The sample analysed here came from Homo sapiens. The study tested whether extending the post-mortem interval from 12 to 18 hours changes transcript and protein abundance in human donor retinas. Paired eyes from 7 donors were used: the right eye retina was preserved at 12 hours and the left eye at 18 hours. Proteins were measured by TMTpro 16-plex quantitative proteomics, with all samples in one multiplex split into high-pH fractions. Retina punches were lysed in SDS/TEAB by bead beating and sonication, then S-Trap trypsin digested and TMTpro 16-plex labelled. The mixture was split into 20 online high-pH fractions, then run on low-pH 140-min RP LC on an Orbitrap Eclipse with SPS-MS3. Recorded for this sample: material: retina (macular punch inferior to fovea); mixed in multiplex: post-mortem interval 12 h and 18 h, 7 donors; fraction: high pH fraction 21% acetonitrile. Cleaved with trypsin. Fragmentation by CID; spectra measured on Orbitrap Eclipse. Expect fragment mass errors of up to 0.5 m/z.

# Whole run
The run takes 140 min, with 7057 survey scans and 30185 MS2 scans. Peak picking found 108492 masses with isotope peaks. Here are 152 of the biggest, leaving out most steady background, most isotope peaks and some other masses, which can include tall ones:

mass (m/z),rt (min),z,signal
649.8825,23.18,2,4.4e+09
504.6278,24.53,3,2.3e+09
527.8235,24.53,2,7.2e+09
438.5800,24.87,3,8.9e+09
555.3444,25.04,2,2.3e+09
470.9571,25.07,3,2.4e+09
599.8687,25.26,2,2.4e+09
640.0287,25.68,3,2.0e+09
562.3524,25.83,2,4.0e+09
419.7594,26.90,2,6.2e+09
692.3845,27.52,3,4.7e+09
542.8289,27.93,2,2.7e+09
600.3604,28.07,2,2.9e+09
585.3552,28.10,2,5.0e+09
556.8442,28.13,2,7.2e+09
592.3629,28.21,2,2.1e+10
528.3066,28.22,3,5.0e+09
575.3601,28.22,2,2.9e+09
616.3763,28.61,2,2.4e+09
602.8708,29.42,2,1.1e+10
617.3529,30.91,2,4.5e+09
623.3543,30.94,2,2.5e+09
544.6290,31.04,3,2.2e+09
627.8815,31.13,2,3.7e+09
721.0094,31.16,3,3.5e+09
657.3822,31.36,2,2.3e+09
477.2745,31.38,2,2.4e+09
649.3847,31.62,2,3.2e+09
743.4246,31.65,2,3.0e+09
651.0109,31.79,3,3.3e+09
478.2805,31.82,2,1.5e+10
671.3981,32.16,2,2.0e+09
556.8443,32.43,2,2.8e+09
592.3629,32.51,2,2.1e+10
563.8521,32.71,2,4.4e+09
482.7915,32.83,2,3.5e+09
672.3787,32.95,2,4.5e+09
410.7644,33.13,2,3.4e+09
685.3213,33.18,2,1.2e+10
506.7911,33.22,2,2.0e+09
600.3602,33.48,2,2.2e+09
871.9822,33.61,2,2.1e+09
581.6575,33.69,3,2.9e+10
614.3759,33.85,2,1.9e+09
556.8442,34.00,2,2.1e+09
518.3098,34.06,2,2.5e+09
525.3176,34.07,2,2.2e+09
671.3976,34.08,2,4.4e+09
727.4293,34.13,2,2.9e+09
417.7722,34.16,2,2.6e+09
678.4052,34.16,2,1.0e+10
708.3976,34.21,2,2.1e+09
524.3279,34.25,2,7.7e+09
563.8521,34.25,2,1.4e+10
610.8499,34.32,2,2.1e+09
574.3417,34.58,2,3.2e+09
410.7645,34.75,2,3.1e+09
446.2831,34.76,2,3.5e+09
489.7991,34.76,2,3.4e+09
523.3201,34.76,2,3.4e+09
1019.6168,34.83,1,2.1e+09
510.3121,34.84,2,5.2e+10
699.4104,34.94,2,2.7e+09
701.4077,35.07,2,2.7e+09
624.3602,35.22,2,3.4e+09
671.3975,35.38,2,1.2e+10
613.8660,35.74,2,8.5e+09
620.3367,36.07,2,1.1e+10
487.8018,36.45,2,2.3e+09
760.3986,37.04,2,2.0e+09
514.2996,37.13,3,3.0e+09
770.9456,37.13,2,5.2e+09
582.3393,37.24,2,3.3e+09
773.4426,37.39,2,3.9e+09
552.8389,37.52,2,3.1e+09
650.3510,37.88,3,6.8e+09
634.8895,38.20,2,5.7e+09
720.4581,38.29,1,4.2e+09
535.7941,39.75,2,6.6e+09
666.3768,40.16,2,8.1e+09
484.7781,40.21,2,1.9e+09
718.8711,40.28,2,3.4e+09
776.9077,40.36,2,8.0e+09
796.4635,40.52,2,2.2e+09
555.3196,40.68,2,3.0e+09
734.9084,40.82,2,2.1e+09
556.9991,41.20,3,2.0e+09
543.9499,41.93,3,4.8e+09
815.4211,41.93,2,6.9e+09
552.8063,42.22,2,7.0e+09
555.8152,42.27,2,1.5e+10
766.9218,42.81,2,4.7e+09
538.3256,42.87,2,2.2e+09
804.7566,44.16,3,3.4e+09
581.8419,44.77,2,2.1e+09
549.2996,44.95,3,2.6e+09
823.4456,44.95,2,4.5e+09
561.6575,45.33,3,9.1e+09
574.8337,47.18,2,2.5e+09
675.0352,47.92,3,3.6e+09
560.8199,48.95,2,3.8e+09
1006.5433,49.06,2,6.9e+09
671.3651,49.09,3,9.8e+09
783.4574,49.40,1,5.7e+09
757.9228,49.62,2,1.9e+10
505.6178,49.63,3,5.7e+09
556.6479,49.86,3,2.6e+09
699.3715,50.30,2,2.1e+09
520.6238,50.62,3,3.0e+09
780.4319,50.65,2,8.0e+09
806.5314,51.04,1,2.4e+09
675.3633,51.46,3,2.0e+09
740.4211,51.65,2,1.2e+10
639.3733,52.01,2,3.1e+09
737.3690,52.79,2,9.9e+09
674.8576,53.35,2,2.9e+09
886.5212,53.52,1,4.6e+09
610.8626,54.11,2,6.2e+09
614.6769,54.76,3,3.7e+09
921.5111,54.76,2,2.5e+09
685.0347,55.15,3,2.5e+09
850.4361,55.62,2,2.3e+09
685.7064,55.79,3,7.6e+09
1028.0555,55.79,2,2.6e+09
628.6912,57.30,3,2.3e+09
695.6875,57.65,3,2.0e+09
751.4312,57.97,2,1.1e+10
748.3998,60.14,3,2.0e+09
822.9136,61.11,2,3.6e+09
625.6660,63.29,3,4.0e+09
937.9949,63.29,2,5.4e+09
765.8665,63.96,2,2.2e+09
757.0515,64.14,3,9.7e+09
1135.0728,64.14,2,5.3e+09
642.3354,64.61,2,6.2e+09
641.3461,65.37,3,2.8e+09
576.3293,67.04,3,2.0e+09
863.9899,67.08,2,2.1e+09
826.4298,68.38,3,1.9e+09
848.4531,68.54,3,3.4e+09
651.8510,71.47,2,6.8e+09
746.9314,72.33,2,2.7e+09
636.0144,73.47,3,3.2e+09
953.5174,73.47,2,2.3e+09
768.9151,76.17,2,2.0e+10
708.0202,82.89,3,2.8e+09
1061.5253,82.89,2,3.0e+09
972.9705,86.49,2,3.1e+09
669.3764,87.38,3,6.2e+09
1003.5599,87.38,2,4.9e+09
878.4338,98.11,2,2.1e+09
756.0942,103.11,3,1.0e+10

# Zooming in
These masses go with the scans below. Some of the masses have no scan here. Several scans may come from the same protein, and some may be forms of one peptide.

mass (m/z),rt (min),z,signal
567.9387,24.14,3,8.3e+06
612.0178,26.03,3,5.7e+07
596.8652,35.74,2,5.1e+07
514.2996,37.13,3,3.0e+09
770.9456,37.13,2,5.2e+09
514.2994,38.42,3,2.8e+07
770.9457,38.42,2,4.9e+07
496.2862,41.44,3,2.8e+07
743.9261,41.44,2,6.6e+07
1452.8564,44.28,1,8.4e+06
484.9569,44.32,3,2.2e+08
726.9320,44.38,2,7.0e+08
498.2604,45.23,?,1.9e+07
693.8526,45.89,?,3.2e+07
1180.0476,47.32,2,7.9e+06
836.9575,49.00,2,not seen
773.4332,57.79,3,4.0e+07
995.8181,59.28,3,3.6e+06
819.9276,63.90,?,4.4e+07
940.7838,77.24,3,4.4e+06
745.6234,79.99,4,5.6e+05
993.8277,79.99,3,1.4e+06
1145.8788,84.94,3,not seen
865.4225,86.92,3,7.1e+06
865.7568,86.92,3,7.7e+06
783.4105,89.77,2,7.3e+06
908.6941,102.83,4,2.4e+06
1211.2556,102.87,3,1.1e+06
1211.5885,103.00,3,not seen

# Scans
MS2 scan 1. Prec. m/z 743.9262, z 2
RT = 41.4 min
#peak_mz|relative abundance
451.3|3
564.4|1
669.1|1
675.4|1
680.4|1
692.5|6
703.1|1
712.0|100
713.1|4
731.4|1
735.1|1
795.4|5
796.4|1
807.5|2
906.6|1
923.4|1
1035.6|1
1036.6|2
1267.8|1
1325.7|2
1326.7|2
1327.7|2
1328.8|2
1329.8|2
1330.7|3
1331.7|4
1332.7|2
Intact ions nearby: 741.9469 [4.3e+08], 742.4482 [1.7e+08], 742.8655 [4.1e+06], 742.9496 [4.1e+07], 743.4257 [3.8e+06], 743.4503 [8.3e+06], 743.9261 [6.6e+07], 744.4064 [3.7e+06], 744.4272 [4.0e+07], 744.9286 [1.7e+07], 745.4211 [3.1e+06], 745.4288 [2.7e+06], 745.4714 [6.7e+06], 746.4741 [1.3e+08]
Labelled peaks: 451.3 y1, 564.4 y2, 692.5 y3, 795.4 b4, 796.4 b4 M+1, 923.4 b5, 1036.6 b6
Rank 1: [TMTpro]-M[Oxidation]EVDQLK[TMTpro]
Match confidence: 90%
Other contenders: none close

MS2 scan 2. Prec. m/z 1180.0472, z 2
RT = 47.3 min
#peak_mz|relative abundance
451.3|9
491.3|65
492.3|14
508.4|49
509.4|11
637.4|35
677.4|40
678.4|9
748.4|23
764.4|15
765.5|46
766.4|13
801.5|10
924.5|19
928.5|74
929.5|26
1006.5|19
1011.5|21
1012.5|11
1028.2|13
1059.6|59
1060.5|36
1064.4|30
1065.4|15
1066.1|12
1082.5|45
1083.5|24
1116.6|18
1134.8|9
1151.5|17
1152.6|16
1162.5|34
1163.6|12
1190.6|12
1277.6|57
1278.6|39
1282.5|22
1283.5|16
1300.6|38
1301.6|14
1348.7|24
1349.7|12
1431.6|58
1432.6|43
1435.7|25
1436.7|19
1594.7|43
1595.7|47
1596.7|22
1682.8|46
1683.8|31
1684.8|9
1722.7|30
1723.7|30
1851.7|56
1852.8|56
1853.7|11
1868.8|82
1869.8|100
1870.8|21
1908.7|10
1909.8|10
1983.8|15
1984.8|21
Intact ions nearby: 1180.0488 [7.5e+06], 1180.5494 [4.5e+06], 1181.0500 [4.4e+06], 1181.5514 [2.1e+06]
Labelled peaks: 451.3 y1, 491.3 b2, 492.3 b2 M+1, 508.4 y2, 509.4 y2 M+1, 637.4 y3, 677.4 b4, 678.4 b4 M+1, 748.4 y4-NH3, 764.4 b5, 765.5 y4, 766.4 y4 M+1, 924.5 b6, 928.5 y5, 929.5 y5 M+1, 1011.5 b7, 1012.5 b7 M+1, 1059.6 y6, 1060.5 y6 M+1, 1082.5 b8, 1083.5 b8 M+1, 1151.5 b9-H2O, 1190.6 y7, 1277.6 y8, 1278.6 y8 M+1, 1282.5 b10-H2O, 1283.5 b10-H2O M+1, 1300.6 b10, 1301.6 b10 M+1, 1348.7 y9, 1349.7 y9 M+1, 1431.6 b11, 1432.6 b11 M+1, 1435.7 y10, 1436.7 y10 M+1, 1594.7 b12, 1595.7 y11, 1596.7 y11 M+1, 1682.8 y12, 1683.8 y12 M+1, 1722.7 b13, 1723.7 b13 M+1, 1851.7 b14, 1852.8 b14 M+1, 1868.8 y14, 1869.8 y14 M+1, 1908.7 b15, 1909.8 b15 M+1, 1983.8 y15, 1984.8 y15 M+1
Rank 1: [TMTpro]-ADGESC[Carbamidomethyl]SASMMYQEGK[TMTpro]
Match confidence: 99%
Other contenders: none close

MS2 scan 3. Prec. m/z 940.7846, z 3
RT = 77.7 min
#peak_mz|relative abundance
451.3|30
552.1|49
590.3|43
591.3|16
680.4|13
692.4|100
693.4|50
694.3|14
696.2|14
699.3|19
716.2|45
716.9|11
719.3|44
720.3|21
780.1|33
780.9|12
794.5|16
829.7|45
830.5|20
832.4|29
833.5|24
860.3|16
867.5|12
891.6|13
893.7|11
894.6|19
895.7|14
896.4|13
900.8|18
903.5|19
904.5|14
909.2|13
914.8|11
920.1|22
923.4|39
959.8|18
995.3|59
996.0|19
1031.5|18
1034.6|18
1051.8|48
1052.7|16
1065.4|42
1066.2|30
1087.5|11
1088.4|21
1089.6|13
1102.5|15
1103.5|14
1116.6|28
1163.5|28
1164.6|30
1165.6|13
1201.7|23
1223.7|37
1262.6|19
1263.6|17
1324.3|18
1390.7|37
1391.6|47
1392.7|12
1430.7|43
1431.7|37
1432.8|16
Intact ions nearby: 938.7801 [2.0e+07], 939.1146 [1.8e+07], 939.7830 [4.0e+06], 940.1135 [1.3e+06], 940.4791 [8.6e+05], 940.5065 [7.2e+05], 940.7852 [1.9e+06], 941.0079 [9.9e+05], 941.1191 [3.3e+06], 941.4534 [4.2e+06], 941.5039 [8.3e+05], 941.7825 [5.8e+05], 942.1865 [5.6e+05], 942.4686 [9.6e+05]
Labelled peaks: 590.3 y5, 591.3 y5 M+1, 692.4 b4, 693.4 b4 M+1, 716.2 y13^2+, 719.3 y6, 720.3 y6 M+1, 780.1 y14^2+ or b13^2+, 829.7 b14^2+, 832.4 y7, 903.5 b7 or y8, 959.8 b16^2+ or y17^2+, 995.3 b17^2+, 1031.5 b8, 1034.6 y9, 1051.8 b18^2+, 1065.4 y20^2+, 1102.5 b9, 1163.5 y10, 1164.6 b20-H2O^2+, 1262.6 y11 or b10, 1390.7 b11, 1430.7 y13, 1431.7 y13 M+1
Rank 1: [TMTpro]-SGGWPGGQAC[Carbamidomethyl]QPAVEMALEDVNSR
Match confidence: 90%
Other contenders: none close

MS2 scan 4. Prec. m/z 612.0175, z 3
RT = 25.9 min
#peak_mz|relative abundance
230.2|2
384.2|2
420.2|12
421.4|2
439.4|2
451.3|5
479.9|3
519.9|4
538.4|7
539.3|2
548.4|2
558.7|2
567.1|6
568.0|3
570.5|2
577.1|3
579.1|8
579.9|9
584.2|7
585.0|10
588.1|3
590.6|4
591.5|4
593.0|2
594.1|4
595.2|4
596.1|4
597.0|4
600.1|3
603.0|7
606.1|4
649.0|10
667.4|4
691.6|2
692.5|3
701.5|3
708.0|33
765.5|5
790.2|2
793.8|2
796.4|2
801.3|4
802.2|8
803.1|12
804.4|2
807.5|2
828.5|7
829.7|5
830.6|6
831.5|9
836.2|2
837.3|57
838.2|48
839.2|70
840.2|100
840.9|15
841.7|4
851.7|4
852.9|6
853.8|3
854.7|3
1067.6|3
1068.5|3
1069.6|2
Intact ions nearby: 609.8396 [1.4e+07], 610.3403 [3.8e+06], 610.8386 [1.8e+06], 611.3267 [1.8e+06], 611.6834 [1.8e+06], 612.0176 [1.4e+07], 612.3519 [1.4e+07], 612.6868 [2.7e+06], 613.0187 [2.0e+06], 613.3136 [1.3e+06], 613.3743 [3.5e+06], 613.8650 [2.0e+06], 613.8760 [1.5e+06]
Labelled peaks: 420.2 b1, 421.4 b1 M+1, 451.3 y1, 519.9 b4^2+, 538.4 y2, 539.3 y2 M+1, 649.0 b6^2+, 667.4 y3, 692.5 b7^2+, 708.0 y7^2+, 796.4 y4
Rank 1: [TMTpro]-DGEK[TMTpro]EESK[TMTpro]
Match confidence: 90%
Other contenders: none close

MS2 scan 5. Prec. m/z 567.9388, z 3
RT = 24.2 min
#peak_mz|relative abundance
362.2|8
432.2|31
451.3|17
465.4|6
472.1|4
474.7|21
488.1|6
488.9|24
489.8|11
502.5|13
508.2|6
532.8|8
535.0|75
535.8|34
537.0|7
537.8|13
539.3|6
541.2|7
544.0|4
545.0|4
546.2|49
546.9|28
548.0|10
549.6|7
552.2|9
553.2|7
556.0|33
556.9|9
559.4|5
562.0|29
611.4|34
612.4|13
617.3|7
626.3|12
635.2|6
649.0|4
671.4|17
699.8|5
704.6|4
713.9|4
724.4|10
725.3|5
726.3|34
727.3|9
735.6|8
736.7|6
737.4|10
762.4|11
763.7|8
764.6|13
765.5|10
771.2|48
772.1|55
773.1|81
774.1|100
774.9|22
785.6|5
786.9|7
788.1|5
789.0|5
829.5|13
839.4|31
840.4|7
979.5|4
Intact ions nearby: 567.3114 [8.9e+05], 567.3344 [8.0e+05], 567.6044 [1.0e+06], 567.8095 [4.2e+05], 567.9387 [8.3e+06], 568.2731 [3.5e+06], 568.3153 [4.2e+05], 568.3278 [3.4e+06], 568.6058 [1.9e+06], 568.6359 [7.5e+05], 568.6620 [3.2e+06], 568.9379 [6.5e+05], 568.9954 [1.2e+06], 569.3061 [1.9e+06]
Labelled peaks: 432.2 y4^2+, 451.3 y1, 465.4 b1, 488.9 b5^2+, 546.2 b6^2+, 562.0 precursor-H2O^3+, 611.4 y2, 612.4 y2 M+1, 626.3 b7^2+, 724.4 b3, 725.3 b3 M+1, 726.3 y3, 727.3 y3 M+1, 839.4 b4, 840.4 b4 M+1
Rank 1: [TMTpro]-C[Carbamidomethyl]MQDHDC[Carbamidomethyl]K[TMTpro]
Match confidence: 99%
Other contenders: none close

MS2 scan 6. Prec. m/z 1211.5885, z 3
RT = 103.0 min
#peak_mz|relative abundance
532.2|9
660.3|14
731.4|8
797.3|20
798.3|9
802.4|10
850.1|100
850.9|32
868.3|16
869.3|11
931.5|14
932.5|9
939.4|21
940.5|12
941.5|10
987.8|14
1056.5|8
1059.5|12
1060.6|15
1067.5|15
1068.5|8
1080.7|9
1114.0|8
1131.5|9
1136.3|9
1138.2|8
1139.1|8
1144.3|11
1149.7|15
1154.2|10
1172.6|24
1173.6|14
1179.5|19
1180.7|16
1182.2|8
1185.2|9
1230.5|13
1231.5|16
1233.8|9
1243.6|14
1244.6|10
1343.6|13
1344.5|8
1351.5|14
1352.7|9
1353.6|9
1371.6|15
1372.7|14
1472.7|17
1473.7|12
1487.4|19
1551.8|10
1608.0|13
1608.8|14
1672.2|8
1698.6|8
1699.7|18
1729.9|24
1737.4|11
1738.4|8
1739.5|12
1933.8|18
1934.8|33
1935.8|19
Labelled peaks: 532.2 y4, 660.3 b3, 731.4 b4, 797.3 y20^3+, 802.4 b5, 850.1 y14^2+, 869.3 y7, 931.5 b6, 932.5 b6 M+1, 987.8 y16^2+, 1059.5 b7, 1080.7 b17^2+, 1131.5 y19^2+, 1172.6 b8, 1173.6 b8 M+1, 1231.5 y10, 1243.6 b9, 1244.6 b9 M+1, 1351.5 y23^2+, 1371.6 b10, 1372.7 b10 M+1, 1472.7 b11, 1487.4 y26^2+, 1551.8 y27^2+, 1608.0 b26^2+ or y28^2+, 1672.2 b27^2+, 1699.7 y14, 1729.9 b28^2+, 1933.8 b15
Rank 1: [TMTpro]-LLEAAEQLAQTGEC[Carbamidomethyl]DPEEIYQAAHQ[Deamidated]LEDR
Match confidence: 65%
Other contenders: [TMTpro]-LLEAAEQLAQTGEC[Carbamidomethyl]DPEEIYQ[Deamidated]AAHQLEDR, probability 25%; something unlisted, probability 10%
These differ only in where the modification sits.

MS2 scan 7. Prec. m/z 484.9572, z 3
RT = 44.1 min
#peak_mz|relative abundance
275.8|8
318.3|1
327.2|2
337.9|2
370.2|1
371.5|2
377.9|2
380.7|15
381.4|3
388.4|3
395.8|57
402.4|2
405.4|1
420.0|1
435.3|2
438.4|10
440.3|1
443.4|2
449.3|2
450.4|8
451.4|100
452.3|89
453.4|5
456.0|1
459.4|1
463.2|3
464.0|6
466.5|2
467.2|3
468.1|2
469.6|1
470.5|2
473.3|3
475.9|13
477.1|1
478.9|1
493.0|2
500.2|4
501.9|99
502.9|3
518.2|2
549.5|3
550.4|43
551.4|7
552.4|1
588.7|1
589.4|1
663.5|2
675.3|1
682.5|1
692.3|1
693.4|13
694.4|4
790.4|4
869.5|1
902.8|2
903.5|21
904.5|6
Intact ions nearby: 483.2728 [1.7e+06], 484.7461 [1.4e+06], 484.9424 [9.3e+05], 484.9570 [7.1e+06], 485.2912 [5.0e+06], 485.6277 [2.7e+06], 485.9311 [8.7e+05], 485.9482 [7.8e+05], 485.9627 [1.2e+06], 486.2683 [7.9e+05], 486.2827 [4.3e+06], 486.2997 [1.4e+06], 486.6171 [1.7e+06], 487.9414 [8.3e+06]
Labelled peaks: 275.8 y2^2+, 380.7 y4^2+, 395.8 b5^2+, 438.4 y5^2+, 443.4 b6-H2O^2+, 451.4 y1, 501.9 b7^2+, 550.4 y2, 551.4 y2 M+1, 693.4 b4, 694.4 b4 M+1, 790.4 b5, 903.5 b6, 904.5 b6 M+1
Rank 1: [TMTpro]-SGEDPLVK[TMTpro]
Match confidence: 99%
Other contenders: none close

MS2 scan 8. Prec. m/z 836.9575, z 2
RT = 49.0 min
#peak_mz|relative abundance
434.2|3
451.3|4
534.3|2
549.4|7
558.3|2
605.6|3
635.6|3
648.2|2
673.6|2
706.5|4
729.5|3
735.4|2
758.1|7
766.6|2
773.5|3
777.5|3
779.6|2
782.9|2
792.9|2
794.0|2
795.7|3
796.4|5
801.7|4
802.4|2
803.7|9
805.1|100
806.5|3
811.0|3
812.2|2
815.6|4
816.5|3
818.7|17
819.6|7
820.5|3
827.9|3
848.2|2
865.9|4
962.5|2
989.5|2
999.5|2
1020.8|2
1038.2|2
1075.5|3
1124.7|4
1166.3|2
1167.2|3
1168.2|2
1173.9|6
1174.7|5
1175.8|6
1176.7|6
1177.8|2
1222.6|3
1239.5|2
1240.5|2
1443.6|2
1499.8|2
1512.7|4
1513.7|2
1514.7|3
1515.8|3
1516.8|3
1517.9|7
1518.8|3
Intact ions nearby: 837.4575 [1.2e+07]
Labelled peaks: 434.2 b1, 451.3 y1, 534.3 y6^2+, 549.4 b2, 735.4 b4, 962.5 b6, 1075.5 b7, 1124.7 y7
Rank 1: [TMTpro]-EDGELNLM[Oxidation]K[TMTpro]
Match confidence: 90%
Other contenders: none close

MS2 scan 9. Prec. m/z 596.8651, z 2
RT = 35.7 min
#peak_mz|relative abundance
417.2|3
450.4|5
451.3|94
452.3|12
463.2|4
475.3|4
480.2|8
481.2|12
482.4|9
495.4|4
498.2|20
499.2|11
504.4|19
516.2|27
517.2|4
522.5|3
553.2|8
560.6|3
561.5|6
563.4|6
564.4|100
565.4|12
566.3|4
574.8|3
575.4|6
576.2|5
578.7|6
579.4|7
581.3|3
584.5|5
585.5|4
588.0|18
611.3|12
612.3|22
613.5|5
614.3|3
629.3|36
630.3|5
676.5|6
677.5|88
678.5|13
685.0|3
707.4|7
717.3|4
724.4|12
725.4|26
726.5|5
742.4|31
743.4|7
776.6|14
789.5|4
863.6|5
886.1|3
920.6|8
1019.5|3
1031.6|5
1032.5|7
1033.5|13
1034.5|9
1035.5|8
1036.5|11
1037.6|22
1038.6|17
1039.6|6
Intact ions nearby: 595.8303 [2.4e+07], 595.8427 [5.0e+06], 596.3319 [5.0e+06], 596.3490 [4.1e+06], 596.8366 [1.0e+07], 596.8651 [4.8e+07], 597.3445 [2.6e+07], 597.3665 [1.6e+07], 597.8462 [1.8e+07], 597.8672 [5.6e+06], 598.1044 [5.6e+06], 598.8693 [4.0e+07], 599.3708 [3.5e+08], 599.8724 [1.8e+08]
Labelled peaks: 417.2 b5, 451.3 y1, 452.3 y1 M+1, 498.2 b6-H2O, 504.4 y7^2+, 516.2 b6, 517.2 b6 M+1, 564.4 y2, 565.4 y2 M+1, 588.0 precursor-H2O^2+, 611.3 b7-H2O, 612.3 b7-NH3, 613.5 b7-NH3 M+1, 629.3 b7, 630.3 b7 M+1, 677.5 y3, 678.5 y3 M+1, 724.4 b8-H2O, 725.4 b8-NH3, 726.5 b8-NH3 M+1, 742.4 b8, 743.4 b8 M+1, 776.6 y4, 863.6 y5, 920.6 y6
Rank 1: NASGSVILK[TMTpro]
Match confidence: 99%
Other contenders: none close

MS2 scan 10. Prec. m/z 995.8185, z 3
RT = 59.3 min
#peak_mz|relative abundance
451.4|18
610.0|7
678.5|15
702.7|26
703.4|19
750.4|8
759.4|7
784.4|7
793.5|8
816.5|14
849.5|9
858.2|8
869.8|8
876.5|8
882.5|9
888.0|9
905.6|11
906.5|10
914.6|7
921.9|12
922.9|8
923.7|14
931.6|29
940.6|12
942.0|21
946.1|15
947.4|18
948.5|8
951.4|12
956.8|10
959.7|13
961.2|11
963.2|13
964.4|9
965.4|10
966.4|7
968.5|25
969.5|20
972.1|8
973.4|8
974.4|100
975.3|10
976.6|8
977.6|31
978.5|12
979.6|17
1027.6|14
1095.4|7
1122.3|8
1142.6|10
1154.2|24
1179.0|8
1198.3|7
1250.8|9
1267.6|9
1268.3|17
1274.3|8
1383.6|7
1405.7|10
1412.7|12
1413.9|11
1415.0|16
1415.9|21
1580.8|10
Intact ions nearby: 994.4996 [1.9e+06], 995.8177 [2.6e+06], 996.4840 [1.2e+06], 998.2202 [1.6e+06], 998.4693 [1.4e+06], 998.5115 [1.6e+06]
Labelled peaks: 451.4 y1, 610.0 b7^2+, 678.5 y3, 759.4 b3-NH3, 784.4 b10^2+, 793.5 y4, 858.2 b11^2+, 905.6 b4, 921.9 b13^2+, 940.6 y5, 976.6 y15^2+, 979.6 b14^2+, 1027.6 y6, 1142.6 y7, 1154.2 b17^2+, 1198.3 y18^2+, 1580.8 y11
Rank 1: [TMTpro]-ERWEQGQADYM[Oxidation]GADSFDNIK[TMTpro] picked at isotope +1
Match confidence: 99%
Other contenders: none close

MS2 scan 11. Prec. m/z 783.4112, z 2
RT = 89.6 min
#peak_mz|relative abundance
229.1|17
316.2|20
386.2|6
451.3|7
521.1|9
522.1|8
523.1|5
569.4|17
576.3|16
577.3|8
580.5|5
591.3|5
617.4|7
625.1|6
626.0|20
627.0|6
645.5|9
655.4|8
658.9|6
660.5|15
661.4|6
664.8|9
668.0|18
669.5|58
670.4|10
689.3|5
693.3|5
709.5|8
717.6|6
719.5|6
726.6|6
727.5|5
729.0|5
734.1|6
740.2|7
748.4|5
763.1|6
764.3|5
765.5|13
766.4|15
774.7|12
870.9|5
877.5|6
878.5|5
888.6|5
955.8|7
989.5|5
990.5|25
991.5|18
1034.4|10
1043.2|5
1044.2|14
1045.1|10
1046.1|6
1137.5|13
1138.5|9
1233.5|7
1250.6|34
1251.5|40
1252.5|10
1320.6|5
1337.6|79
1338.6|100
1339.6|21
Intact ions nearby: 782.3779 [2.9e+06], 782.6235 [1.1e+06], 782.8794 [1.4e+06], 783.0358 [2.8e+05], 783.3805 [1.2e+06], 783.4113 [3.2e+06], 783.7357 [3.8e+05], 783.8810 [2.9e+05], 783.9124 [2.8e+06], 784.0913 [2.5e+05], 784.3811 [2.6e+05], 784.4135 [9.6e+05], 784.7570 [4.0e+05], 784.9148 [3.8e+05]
Labelled peaks: 229.1 y2, 316.2 y3, 576.3 y5, 577.3 y5 M+1, 774.7 precursor-H2O^2+, 877.5 b5, 990.5 b6, 991.5 b6 M+1, 1137.5 b7, 1138.5 b7 M+1, 1233.5 b8-NH3, 1250.6 b8, 1320.6 b9-NH3, 1337.6 b9
Rank 1: [TMTpro]-NDNDNIFLSPL
Match confidence: 99%
Other contenders: none close

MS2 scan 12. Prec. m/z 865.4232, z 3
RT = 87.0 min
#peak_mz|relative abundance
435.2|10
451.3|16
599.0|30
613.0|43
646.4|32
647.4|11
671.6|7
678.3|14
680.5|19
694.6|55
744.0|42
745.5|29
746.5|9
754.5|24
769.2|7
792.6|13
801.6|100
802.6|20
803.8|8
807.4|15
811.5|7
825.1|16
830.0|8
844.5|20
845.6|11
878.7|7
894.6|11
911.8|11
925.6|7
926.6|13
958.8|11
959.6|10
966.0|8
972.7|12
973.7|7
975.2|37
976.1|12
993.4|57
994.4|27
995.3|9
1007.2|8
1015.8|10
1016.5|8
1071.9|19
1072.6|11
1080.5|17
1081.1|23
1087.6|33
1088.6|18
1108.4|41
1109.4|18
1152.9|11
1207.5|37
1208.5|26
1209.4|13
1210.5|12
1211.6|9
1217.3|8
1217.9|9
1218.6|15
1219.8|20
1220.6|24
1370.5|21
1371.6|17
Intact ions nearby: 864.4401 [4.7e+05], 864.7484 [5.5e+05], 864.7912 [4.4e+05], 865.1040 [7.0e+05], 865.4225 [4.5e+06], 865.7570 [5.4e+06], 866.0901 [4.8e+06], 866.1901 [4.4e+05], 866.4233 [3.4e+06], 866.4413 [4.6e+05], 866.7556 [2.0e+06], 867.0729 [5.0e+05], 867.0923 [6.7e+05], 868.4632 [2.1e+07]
Labelled peaks: 435.2 y3, 613.0 b8^2+, 646.4 b3, 647.4 b3 M+1, 678.3 y5, 694.6 b9^2+, 744.0 b10^2+, 745.5 b4, 746.5 b4 M+1, 754.5 y11^2+, 792.6 b11-H2O^2+, 801.6 b11^2+, 807.4 y6, 844.5 b5, 845.6 b5 M+1, 894.6 b12^2+, 925.6 y14^2+, 966.0 y15-H2O^2+, 972.7 b6, 973.7 b6 M+1, 975.2 y15^2+, 993.4 y7, 994.4 y7 M+1, 1087.6 b7, 1088.6 b7 M+1, 1108.4 y8, 1109.4 y8 M+1, 1207.5 y9, 1208.5 y9 M+1, 1370.5 y10, 1371.6 y10 M+1
Rank 1: [TMTpro]-IIDVVQDHYVDWEQDMER
Match confidence: 99%
Other contenders: none close

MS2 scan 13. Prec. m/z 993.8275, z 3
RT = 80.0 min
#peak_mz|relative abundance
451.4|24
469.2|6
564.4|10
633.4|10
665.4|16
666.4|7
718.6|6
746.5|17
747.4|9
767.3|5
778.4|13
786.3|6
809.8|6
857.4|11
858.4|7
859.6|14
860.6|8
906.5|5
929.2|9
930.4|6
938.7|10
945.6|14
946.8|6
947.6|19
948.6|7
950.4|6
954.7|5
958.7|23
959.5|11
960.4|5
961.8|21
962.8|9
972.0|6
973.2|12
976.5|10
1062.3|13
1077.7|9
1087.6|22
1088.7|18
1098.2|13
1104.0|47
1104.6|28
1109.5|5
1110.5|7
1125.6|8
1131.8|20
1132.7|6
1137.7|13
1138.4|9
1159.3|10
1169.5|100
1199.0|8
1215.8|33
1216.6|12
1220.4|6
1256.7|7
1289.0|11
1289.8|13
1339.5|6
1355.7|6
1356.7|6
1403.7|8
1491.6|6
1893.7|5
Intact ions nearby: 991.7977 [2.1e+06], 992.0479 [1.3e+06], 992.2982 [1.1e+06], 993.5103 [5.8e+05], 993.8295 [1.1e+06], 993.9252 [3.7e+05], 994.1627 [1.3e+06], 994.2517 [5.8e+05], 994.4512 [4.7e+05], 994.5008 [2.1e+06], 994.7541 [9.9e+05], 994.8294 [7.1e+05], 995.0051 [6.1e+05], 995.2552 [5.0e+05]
Labelled peaks: 469.2 y3, 633.4 b4, 746.5 b5, 747.4 b5 M+1, 786.3 y6, 857.4 y7, 858.4 y7 M+1, 859.6 b6, 860.6 b6 M+1, 958.7 b7, 959.5 b7 M+1, 976.5 y8-H2O, 1062.3 b18^2+, 1087.6 b8, 1088.7 b8 M+1, 1109.5 y9, 1199.0 b21^2+, 1403.7 b24^2+
Rank 1: [TMTpro]-TVAGIIVEPIQSEGGDN[Deamidated]HASDDFFR
Match confidence: 85%
Other contenders: something unlisted, probability 15%

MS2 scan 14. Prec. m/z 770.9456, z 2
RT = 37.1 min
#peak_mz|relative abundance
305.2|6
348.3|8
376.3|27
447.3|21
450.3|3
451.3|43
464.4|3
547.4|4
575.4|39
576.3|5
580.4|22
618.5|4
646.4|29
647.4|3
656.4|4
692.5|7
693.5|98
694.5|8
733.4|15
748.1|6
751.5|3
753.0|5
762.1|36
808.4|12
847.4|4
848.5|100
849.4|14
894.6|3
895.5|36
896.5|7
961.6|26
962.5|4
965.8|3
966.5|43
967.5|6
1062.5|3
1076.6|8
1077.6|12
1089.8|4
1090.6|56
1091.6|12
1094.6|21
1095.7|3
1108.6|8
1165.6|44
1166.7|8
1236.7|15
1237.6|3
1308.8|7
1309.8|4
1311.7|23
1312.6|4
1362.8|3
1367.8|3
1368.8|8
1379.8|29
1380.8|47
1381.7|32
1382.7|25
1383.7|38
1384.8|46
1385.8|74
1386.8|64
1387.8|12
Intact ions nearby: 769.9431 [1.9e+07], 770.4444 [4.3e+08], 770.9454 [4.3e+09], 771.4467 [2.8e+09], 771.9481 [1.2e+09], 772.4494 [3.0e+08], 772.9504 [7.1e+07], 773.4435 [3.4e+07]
Labelled peaks: 348.3 a1, 376.3 b1, 447.3 b2, 451.3 y1, 547.4 a3, 575.4 b3, 576.3 b3 M+1, 580.4 y2, 618.5 a4, 646.4 b4, 647.4 b4 M+1, 693.5 y3, 694.5 y3 M+1, 733.4 b5, 762.1 precursor-H2O^2+, 808.4 y4, 848.5 b6, 849.4 b6 M+1, 895.5 y5, 896.5 y5 M+1, 961.6 b7, 962.5 b7 M+1, 966.5 y6, 967.5 y6 M+1, 1062.5 a8, 1076.6 y7-H2O, 1077.6 y7-NH3, 1090.6 b8, 1091.6 b8 M+1, 1094.6 y7, 1095.7 y7 M+1, 1165.6 y8, 1166.7 y8 M+1
Rank 1: [TMTpro]-AAQASDLEK[TMTpro]
Match confidence: 99%
Other contenders: none close

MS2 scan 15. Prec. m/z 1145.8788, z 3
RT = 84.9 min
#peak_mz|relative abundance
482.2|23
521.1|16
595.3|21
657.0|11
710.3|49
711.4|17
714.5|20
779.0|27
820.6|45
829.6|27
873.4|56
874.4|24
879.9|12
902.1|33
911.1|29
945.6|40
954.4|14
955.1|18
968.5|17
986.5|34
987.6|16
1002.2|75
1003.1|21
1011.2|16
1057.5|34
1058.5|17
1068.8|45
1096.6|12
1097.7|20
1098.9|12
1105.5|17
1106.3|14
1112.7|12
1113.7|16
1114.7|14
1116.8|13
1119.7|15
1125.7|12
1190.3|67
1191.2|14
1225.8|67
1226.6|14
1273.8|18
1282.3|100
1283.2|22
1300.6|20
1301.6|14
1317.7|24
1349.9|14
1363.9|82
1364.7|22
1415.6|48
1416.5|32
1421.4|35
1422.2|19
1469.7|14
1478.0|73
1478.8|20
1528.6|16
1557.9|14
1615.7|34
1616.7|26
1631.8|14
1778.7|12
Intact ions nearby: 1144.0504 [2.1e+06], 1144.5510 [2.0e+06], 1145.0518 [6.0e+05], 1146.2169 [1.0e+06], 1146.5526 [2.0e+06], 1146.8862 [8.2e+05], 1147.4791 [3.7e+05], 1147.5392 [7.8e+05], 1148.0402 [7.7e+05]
Labelled peaks: 482.2 y3, 595.3 y4, 657.0 b9^2+, 710.3 y5, 711.4 y5 M+1, 714.5 b10^2+, 779.0 b11^2+, 829.6 b12^2+, 873.4 y6, 874.4 y6 M+1, 902.1 b13-H2O^2+, 911.1 b13^2+, 945.6 b14-H2O^2+, 954.4 b14^2+, 968.5 b6, 986.5 y7, 987.6 y7 M+1, 1002.2 b15-H2O^2+, 1011.2 b15^2+, 1057.5 y8, 1058.5 y8 M+1, 1068.8 b16^2+, 1097.7 b7, 1098.9 b7 M+1, 1116.8 b17-H2O^2+, 1125.7 b17^2+, 1190.3 b18^2+, 1225.8 b19^2+, 1282.3 b20^2+, 1300.6 y10, 1301.6 y10 M+1, 1363.9 b21^2+, 1415.6 y11, 1416.5 y11 M+1, 1421.4 b22^2+, 1478.0 b23^2+, 1528.6 y12, 1557.9 b24^2+, 1615.7 y13, 1616.7 y13 M+1, 1778.7 y14
Rank 1: [TMTpro]-SVHQLVENTDETYSIDNEALYDIC[Carbamidomethyl]FR
Match confidence: 99%
Other contenders: none close

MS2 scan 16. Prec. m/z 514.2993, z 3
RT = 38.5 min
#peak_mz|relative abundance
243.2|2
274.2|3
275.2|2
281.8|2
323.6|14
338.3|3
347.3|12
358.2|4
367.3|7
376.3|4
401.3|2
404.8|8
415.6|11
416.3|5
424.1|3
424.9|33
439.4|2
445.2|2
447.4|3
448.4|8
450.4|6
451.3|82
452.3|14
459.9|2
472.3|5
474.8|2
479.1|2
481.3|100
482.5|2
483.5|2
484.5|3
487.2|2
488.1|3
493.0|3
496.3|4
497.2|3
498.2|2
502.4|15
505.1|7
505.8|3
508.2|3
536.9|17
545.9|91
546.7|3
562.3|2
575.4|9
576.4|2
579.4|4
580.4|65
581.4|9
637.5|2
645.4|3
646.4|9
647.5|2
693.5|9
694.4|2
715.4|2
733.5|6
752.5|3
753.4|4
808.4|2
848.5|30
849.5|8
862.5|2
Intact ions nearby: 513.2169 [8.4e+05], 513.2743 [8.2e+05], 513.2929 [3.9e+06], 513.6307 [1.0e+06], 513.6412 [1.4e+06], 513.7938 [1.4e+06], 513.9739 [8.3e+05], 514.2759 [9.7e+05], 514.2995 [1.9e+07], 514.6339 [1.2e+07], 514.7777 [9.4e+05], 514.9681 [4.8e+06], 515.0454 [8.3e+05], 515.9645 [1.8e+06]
The same neutral mass as scan 14, at another charge. Shared peaks include that scan's b3, b4, b5, b6, y1, y2, y3 and y4.
Labelled peaks: 323.6 b4^2+, 347.3 y3^2+, 376.3 b1, 404.8 y4^2+, 415.6 b6-H2O^2+, 424.9 b6^2+, 447.4 b2, 448.4 y5^2+, 451.3 y1, 452.3 y1 M+1, 481.3 b7^2+, 536.9 b8-H2O^2+, 545.9 b8^2+, 562.3 y2-H2O, 575.4 b3, 576.4 b3 M+1, 580.4 y2, 581.4 y2 M+1, 646.4 b4, 647.5 b4 M+1, 693.5 y3, 694.4 y3 M+1, 715.4 b5-H2O, 733.5 b5, 808.4 y4, 848.5 b6, 849.5 b6 M+1
Rank 1: [TMTpro]-AAQASDLEK[TMTpro]
Match confidence: 99%
Other contenders: none close

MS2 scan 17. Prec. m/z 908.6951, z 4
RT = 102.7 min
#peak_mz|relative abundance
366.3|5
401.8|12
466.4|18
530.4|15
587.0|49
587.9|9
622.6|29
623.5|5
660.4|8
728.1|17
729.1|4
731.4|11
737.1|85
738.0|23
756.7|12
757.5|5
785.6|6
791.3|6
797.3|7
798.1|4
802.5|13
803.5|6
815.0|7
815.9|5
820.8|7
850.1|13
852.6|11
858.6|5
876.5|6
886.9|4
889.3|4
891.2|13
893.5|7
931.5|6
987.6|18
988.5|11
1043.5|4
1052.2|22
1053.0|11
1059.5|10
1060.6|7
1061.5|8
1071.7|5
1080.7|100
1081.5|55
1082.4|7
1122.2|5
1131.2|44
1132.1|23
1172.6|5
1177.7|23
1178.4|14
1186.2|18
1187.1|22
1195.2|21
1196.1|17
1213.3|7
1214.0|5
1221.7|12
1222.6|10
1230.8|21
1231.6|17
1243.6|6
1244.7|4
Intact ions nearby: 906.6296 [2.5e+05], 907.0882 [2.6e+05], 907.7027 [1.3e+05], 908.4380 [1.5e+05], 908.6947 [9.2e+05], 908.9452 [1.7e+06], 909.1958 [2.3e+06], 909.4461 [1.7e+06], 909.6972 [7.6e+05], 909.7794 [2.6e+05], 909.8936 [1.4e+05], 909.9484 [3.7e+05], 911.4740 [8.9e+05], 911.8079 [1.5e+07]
Labelled peaks: 587.0 b8^2+, 622.6 b9^2+, 731.4 b4, 737.1 y12^2+ or b11^2+, 802.5 b5, 803.5 b5 M+1, 850.1 y14^2+, 931.5 b6, 987.6 y16^2+, 1052.2 y17^2+, 1059.5 b7, 1060.6 b7 M+1, 1080.7 y18^2+ or b17^2+, 1131.2 y19^2+, 1172.6 b8, 1186.2 y20-H2O^2+, 1195.2 y20^2+, 1221.7 y21-H2O^2+, 1230.8 y21^2+ or y10, 1243.6 b9, 1244.7 b9 M+1
Rank 1: [TMTpro]-LLEAAEQLAQTGEC[Carbamidomethyl]DPEEIYQAAHQLEDR
Match confidence: 99%
Other contenders: none close

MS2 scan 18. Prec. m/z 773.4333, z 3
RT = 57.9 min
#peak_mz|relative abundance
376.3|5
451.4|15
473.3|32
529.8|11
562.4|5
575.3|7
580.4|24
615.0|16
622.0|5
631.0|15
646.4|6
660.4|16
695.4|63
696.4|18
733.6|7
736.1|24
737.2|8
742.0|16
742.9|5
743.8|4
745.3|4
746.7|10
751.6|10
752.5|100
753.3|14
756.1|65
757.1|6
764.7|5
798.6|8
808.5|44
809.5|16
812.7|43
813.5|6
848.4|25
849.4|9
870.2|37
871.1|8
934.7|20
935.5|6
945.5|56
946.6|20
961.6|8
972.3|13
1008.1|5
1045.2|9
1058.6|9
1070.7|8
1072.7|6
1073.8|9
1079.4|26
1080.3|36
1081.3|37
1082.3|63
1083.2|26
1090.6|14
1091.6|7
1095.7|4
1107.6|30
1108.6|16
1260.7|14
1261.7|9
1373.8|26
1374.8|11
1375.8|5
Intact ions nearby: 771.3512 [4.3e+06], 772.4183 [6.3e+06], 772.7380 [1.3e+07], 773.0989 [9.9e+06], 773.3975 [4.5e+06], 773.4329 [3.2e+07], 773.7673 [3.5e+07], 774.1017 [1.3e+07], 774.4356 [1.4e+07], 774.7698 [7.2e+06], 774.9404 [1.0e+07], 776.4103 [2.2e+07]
Relative to scan 14, the neutral mass is about 777.40 Da heavier. Recurring here: that scan's b3, b4, b5, b6, b7, b8, y1 and y2.
Labelled peaks: 376.3 b1, 451.4 y1, 473.3 y5^2+, 529.8 y6^2+, 562.4 y2-H2O, 575.3 b3, 580.4 y2, 615.0 y7^2+, 622.0 b9-H2O^2+, 631.0 b9^2+, 646.4 b4, 695.4 y3, 696.4 y3 M+1, 733.6 b5, 736.1 y9^2+, 756.1 b11^2+, 808.5 y4, 809.5 y4 M+1, 812.7 b12^2+, 848.4 b6, 849.4 b6 M+1, 870.2 b13^2+, 934.7 b14^2+, 945.5 y5, 946.6 y5 M+1, 961.6 b7, 972.3 y14^2+, 1058.6 y6, 1090.6 b8, 1091.6 b8 M+1, 1260.7 b9, 1261.7 b9 M+1, 1373.8 b10, 1374.8 b10 M+1
Rank 1: [TMTpro]-AAQASDLEK[Acetyl]IHLDEK[TMTpro]
Match confidence: 90%
Other contenders: none close

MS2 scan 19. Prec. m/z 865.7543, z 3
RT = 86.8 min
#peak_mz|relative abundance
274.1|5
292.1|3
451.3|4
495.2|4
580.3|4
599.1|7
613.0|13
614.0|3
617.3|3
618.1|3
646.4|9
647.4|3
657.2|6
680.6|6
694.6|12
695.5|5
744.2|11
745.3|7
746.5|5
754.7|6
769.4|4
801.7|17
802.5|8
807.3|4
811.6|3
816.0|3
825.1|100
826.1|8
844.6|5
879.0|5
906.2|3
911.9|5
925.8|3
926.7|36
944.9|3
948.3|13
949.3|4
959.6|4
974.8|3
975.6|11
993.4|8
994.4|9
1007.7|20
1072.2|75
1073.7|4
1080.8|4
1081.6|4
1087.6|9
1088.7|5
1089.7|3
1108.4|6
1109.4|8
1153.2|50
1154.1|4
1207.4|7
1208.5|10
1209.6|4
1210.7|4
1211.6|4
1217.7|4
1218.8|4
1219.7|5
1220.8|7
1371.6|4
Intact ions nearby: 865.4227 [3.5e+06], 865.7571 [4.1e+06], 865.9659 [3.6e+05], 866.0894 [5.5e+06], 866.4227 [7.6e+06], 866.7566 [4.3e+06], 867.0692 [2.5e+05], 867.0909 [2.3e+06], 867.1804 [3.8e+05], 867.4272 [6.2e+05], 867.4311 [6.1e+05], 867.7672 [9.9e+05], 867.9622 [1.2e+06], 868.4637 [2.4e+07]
Labelled peaks: 613.0 b8^2+, 646.4 b3, 647.4 b3 M+1, 694.6 b9^2+, 744.2 b10^2+, 801.7 b11^2+, 807.3 y6, 844.6 b5, 993.4 y7, 1087.6 b7, 1088.7 b7 M+1, 1108.4 y8, 1207.4 y9
Rank 1: [TMTpro]-IIDVVQDHYVDWEQDMER picked at isotope +1
Match confidence: 50%
Other contenders: [TMTpro]-IIDVVQ[Deamidated]DHYVDWEQDMER, probability 15%; [TMTpro]-IIDVVQDHYVDWEQ[Deamidated]DMER, probability 10%; something unlisted, probability 25%

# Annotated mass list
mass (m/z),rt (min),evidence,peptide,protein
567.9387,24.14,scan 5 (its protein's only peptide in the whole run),[TMTpro]-C[Carbamidomethyl]MQDHDC[Carbamidomethyl]K[TMTpro],SARM1 (rests on one peptide)
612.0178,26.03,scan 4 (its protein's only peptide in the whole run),[TMTpro]-DGEK[TMTpro]EESK[TMTpro],SEC62 (rests on one peptide)
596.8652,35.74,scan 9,NASGSVILK[TMTpro],MPP2
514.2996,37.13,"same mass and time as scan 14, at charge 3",[TMTpro]-AAQASDLEK[TMTpro],TALDO1
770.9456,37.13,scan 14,[TMTpro]-AAQASDLEK[TMTpro],TALDO1
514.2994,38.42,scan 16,[TMTpro]-AAQASDLEK[TMTpro],TALDO1
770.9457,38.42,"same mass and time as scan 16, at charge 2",[TMTpro]-AAQASDLEK[TMTpro],TALDO1
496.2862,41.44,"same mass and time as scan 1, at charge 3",[TMTpro]-M[Oxidation]EVDQLK[TMTpro],GNGT1
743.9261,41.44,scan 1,[TMTpro]-M[Oxidation]EVDQLK[TMTpro],GNGT1
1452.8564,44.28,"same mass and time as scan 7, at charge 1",[TMTpro]-SGEDPLVK[TMTpro],GNGT1 (or a close relative)
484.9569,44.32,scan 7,[TMTpro]-SGEDPLVK[TMTpro],GNGT1 (or a close relative)
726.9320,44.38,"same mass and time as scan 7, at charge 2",[TMTpro]-SGEDPLVK[TMTpro],GNGT1 (or a close relative)
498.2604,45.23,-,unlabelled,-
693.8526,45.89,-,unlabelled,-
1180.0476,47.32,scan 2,[TMTpro]-ADGESC[Carbamidomethyl]SASMMYQEGK[TMTpro],SERPINC1
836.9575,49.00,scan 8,[TMTpro]-EDGELNLM[Oxidation]K[TMTpro],SUPT16H
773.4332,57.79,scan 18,[TMTpro]-AAQASDLEK[Acetyl]IHLDEK[TMTpro],TALDO1
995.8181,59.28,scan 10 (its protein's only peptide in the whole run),[TMTpro]-ERWEQGQADYM[Oxidation]GADSFDNIK[TMTpro] picked at isotope +1,GYG1 (rests on one peptide)
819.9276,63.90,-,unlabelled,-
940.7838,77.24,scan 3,[TMTpro]-SGGWPGGQAC[Carbamidomethyl]QPAVEMALEDVNSR,GABBR1
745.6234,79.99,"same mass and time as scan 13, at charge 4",[TMTpro]-TVAGIIVEPIQSEGGDN[Deamidated]HASDDFFR,ABAT
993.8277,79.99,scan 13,[TMTpro]-TVAGIIVEPIQSEGGDN[Deamidated]HASDDFFR,ABAT
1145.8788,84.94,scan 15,[TMTpro]-SVHQLVENTDETYSIDNEALYDIC[Carbamidomethyl]FR,TUBB2A
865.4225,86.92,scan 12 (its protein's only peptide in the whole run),[TMTpro]-IIDVVQDHYVDWEQDMER,LEMD2 (rests on one peptide)
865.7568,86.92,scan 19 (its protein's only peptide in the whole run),[TMTpro]-IIDVVQDHYVDWEQDMER picked at isotope +1 (only a guess),"LEMD2, if the peptide is right (rests on one peptide)"
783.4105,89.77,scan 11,[TMTpro]-NDNDNIFLSPL,SERPINC1
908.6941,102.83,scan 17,[TMTpro]-LLEAAEQLAQTGEC[Carbamidomethyl]DPEEIYQAAHQLEDR,TRIO
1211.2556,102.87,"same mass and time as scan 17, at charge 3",[TMTpro]-LLEAAEQLAQTGEC[Carbamidomethyl]DPEEIYQAAHQLEDR,TRIO
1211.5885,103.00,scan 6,[TMTpro]-LLEAAEQLAQTGEC[Carbamidomethyl]DPEEIYQAAHQ[Deamidated]LEDR (site uncertain),TRIO

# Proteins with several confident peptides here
- Scans 1 and 7: 2 peptides of Guanine nucleotide-binding protein G(T) subunit gamma-T1 (GNGT1, P63211). These scans cover residues 17-23 and 48-55 of its 74 residues. 1 of the peptides could also come from a close relative.
- Scans 2 and 11: 2 peptides of Antithrombin-III (SERPINC1, P01008). These scans cover residues 103-113 and 274-289 of its 464 residues.
- Scans 14, 16 and 18: 2 peptides of Transaldolase (TALDO1, P37837). These scans cover residues 278-292 of its 337 residues.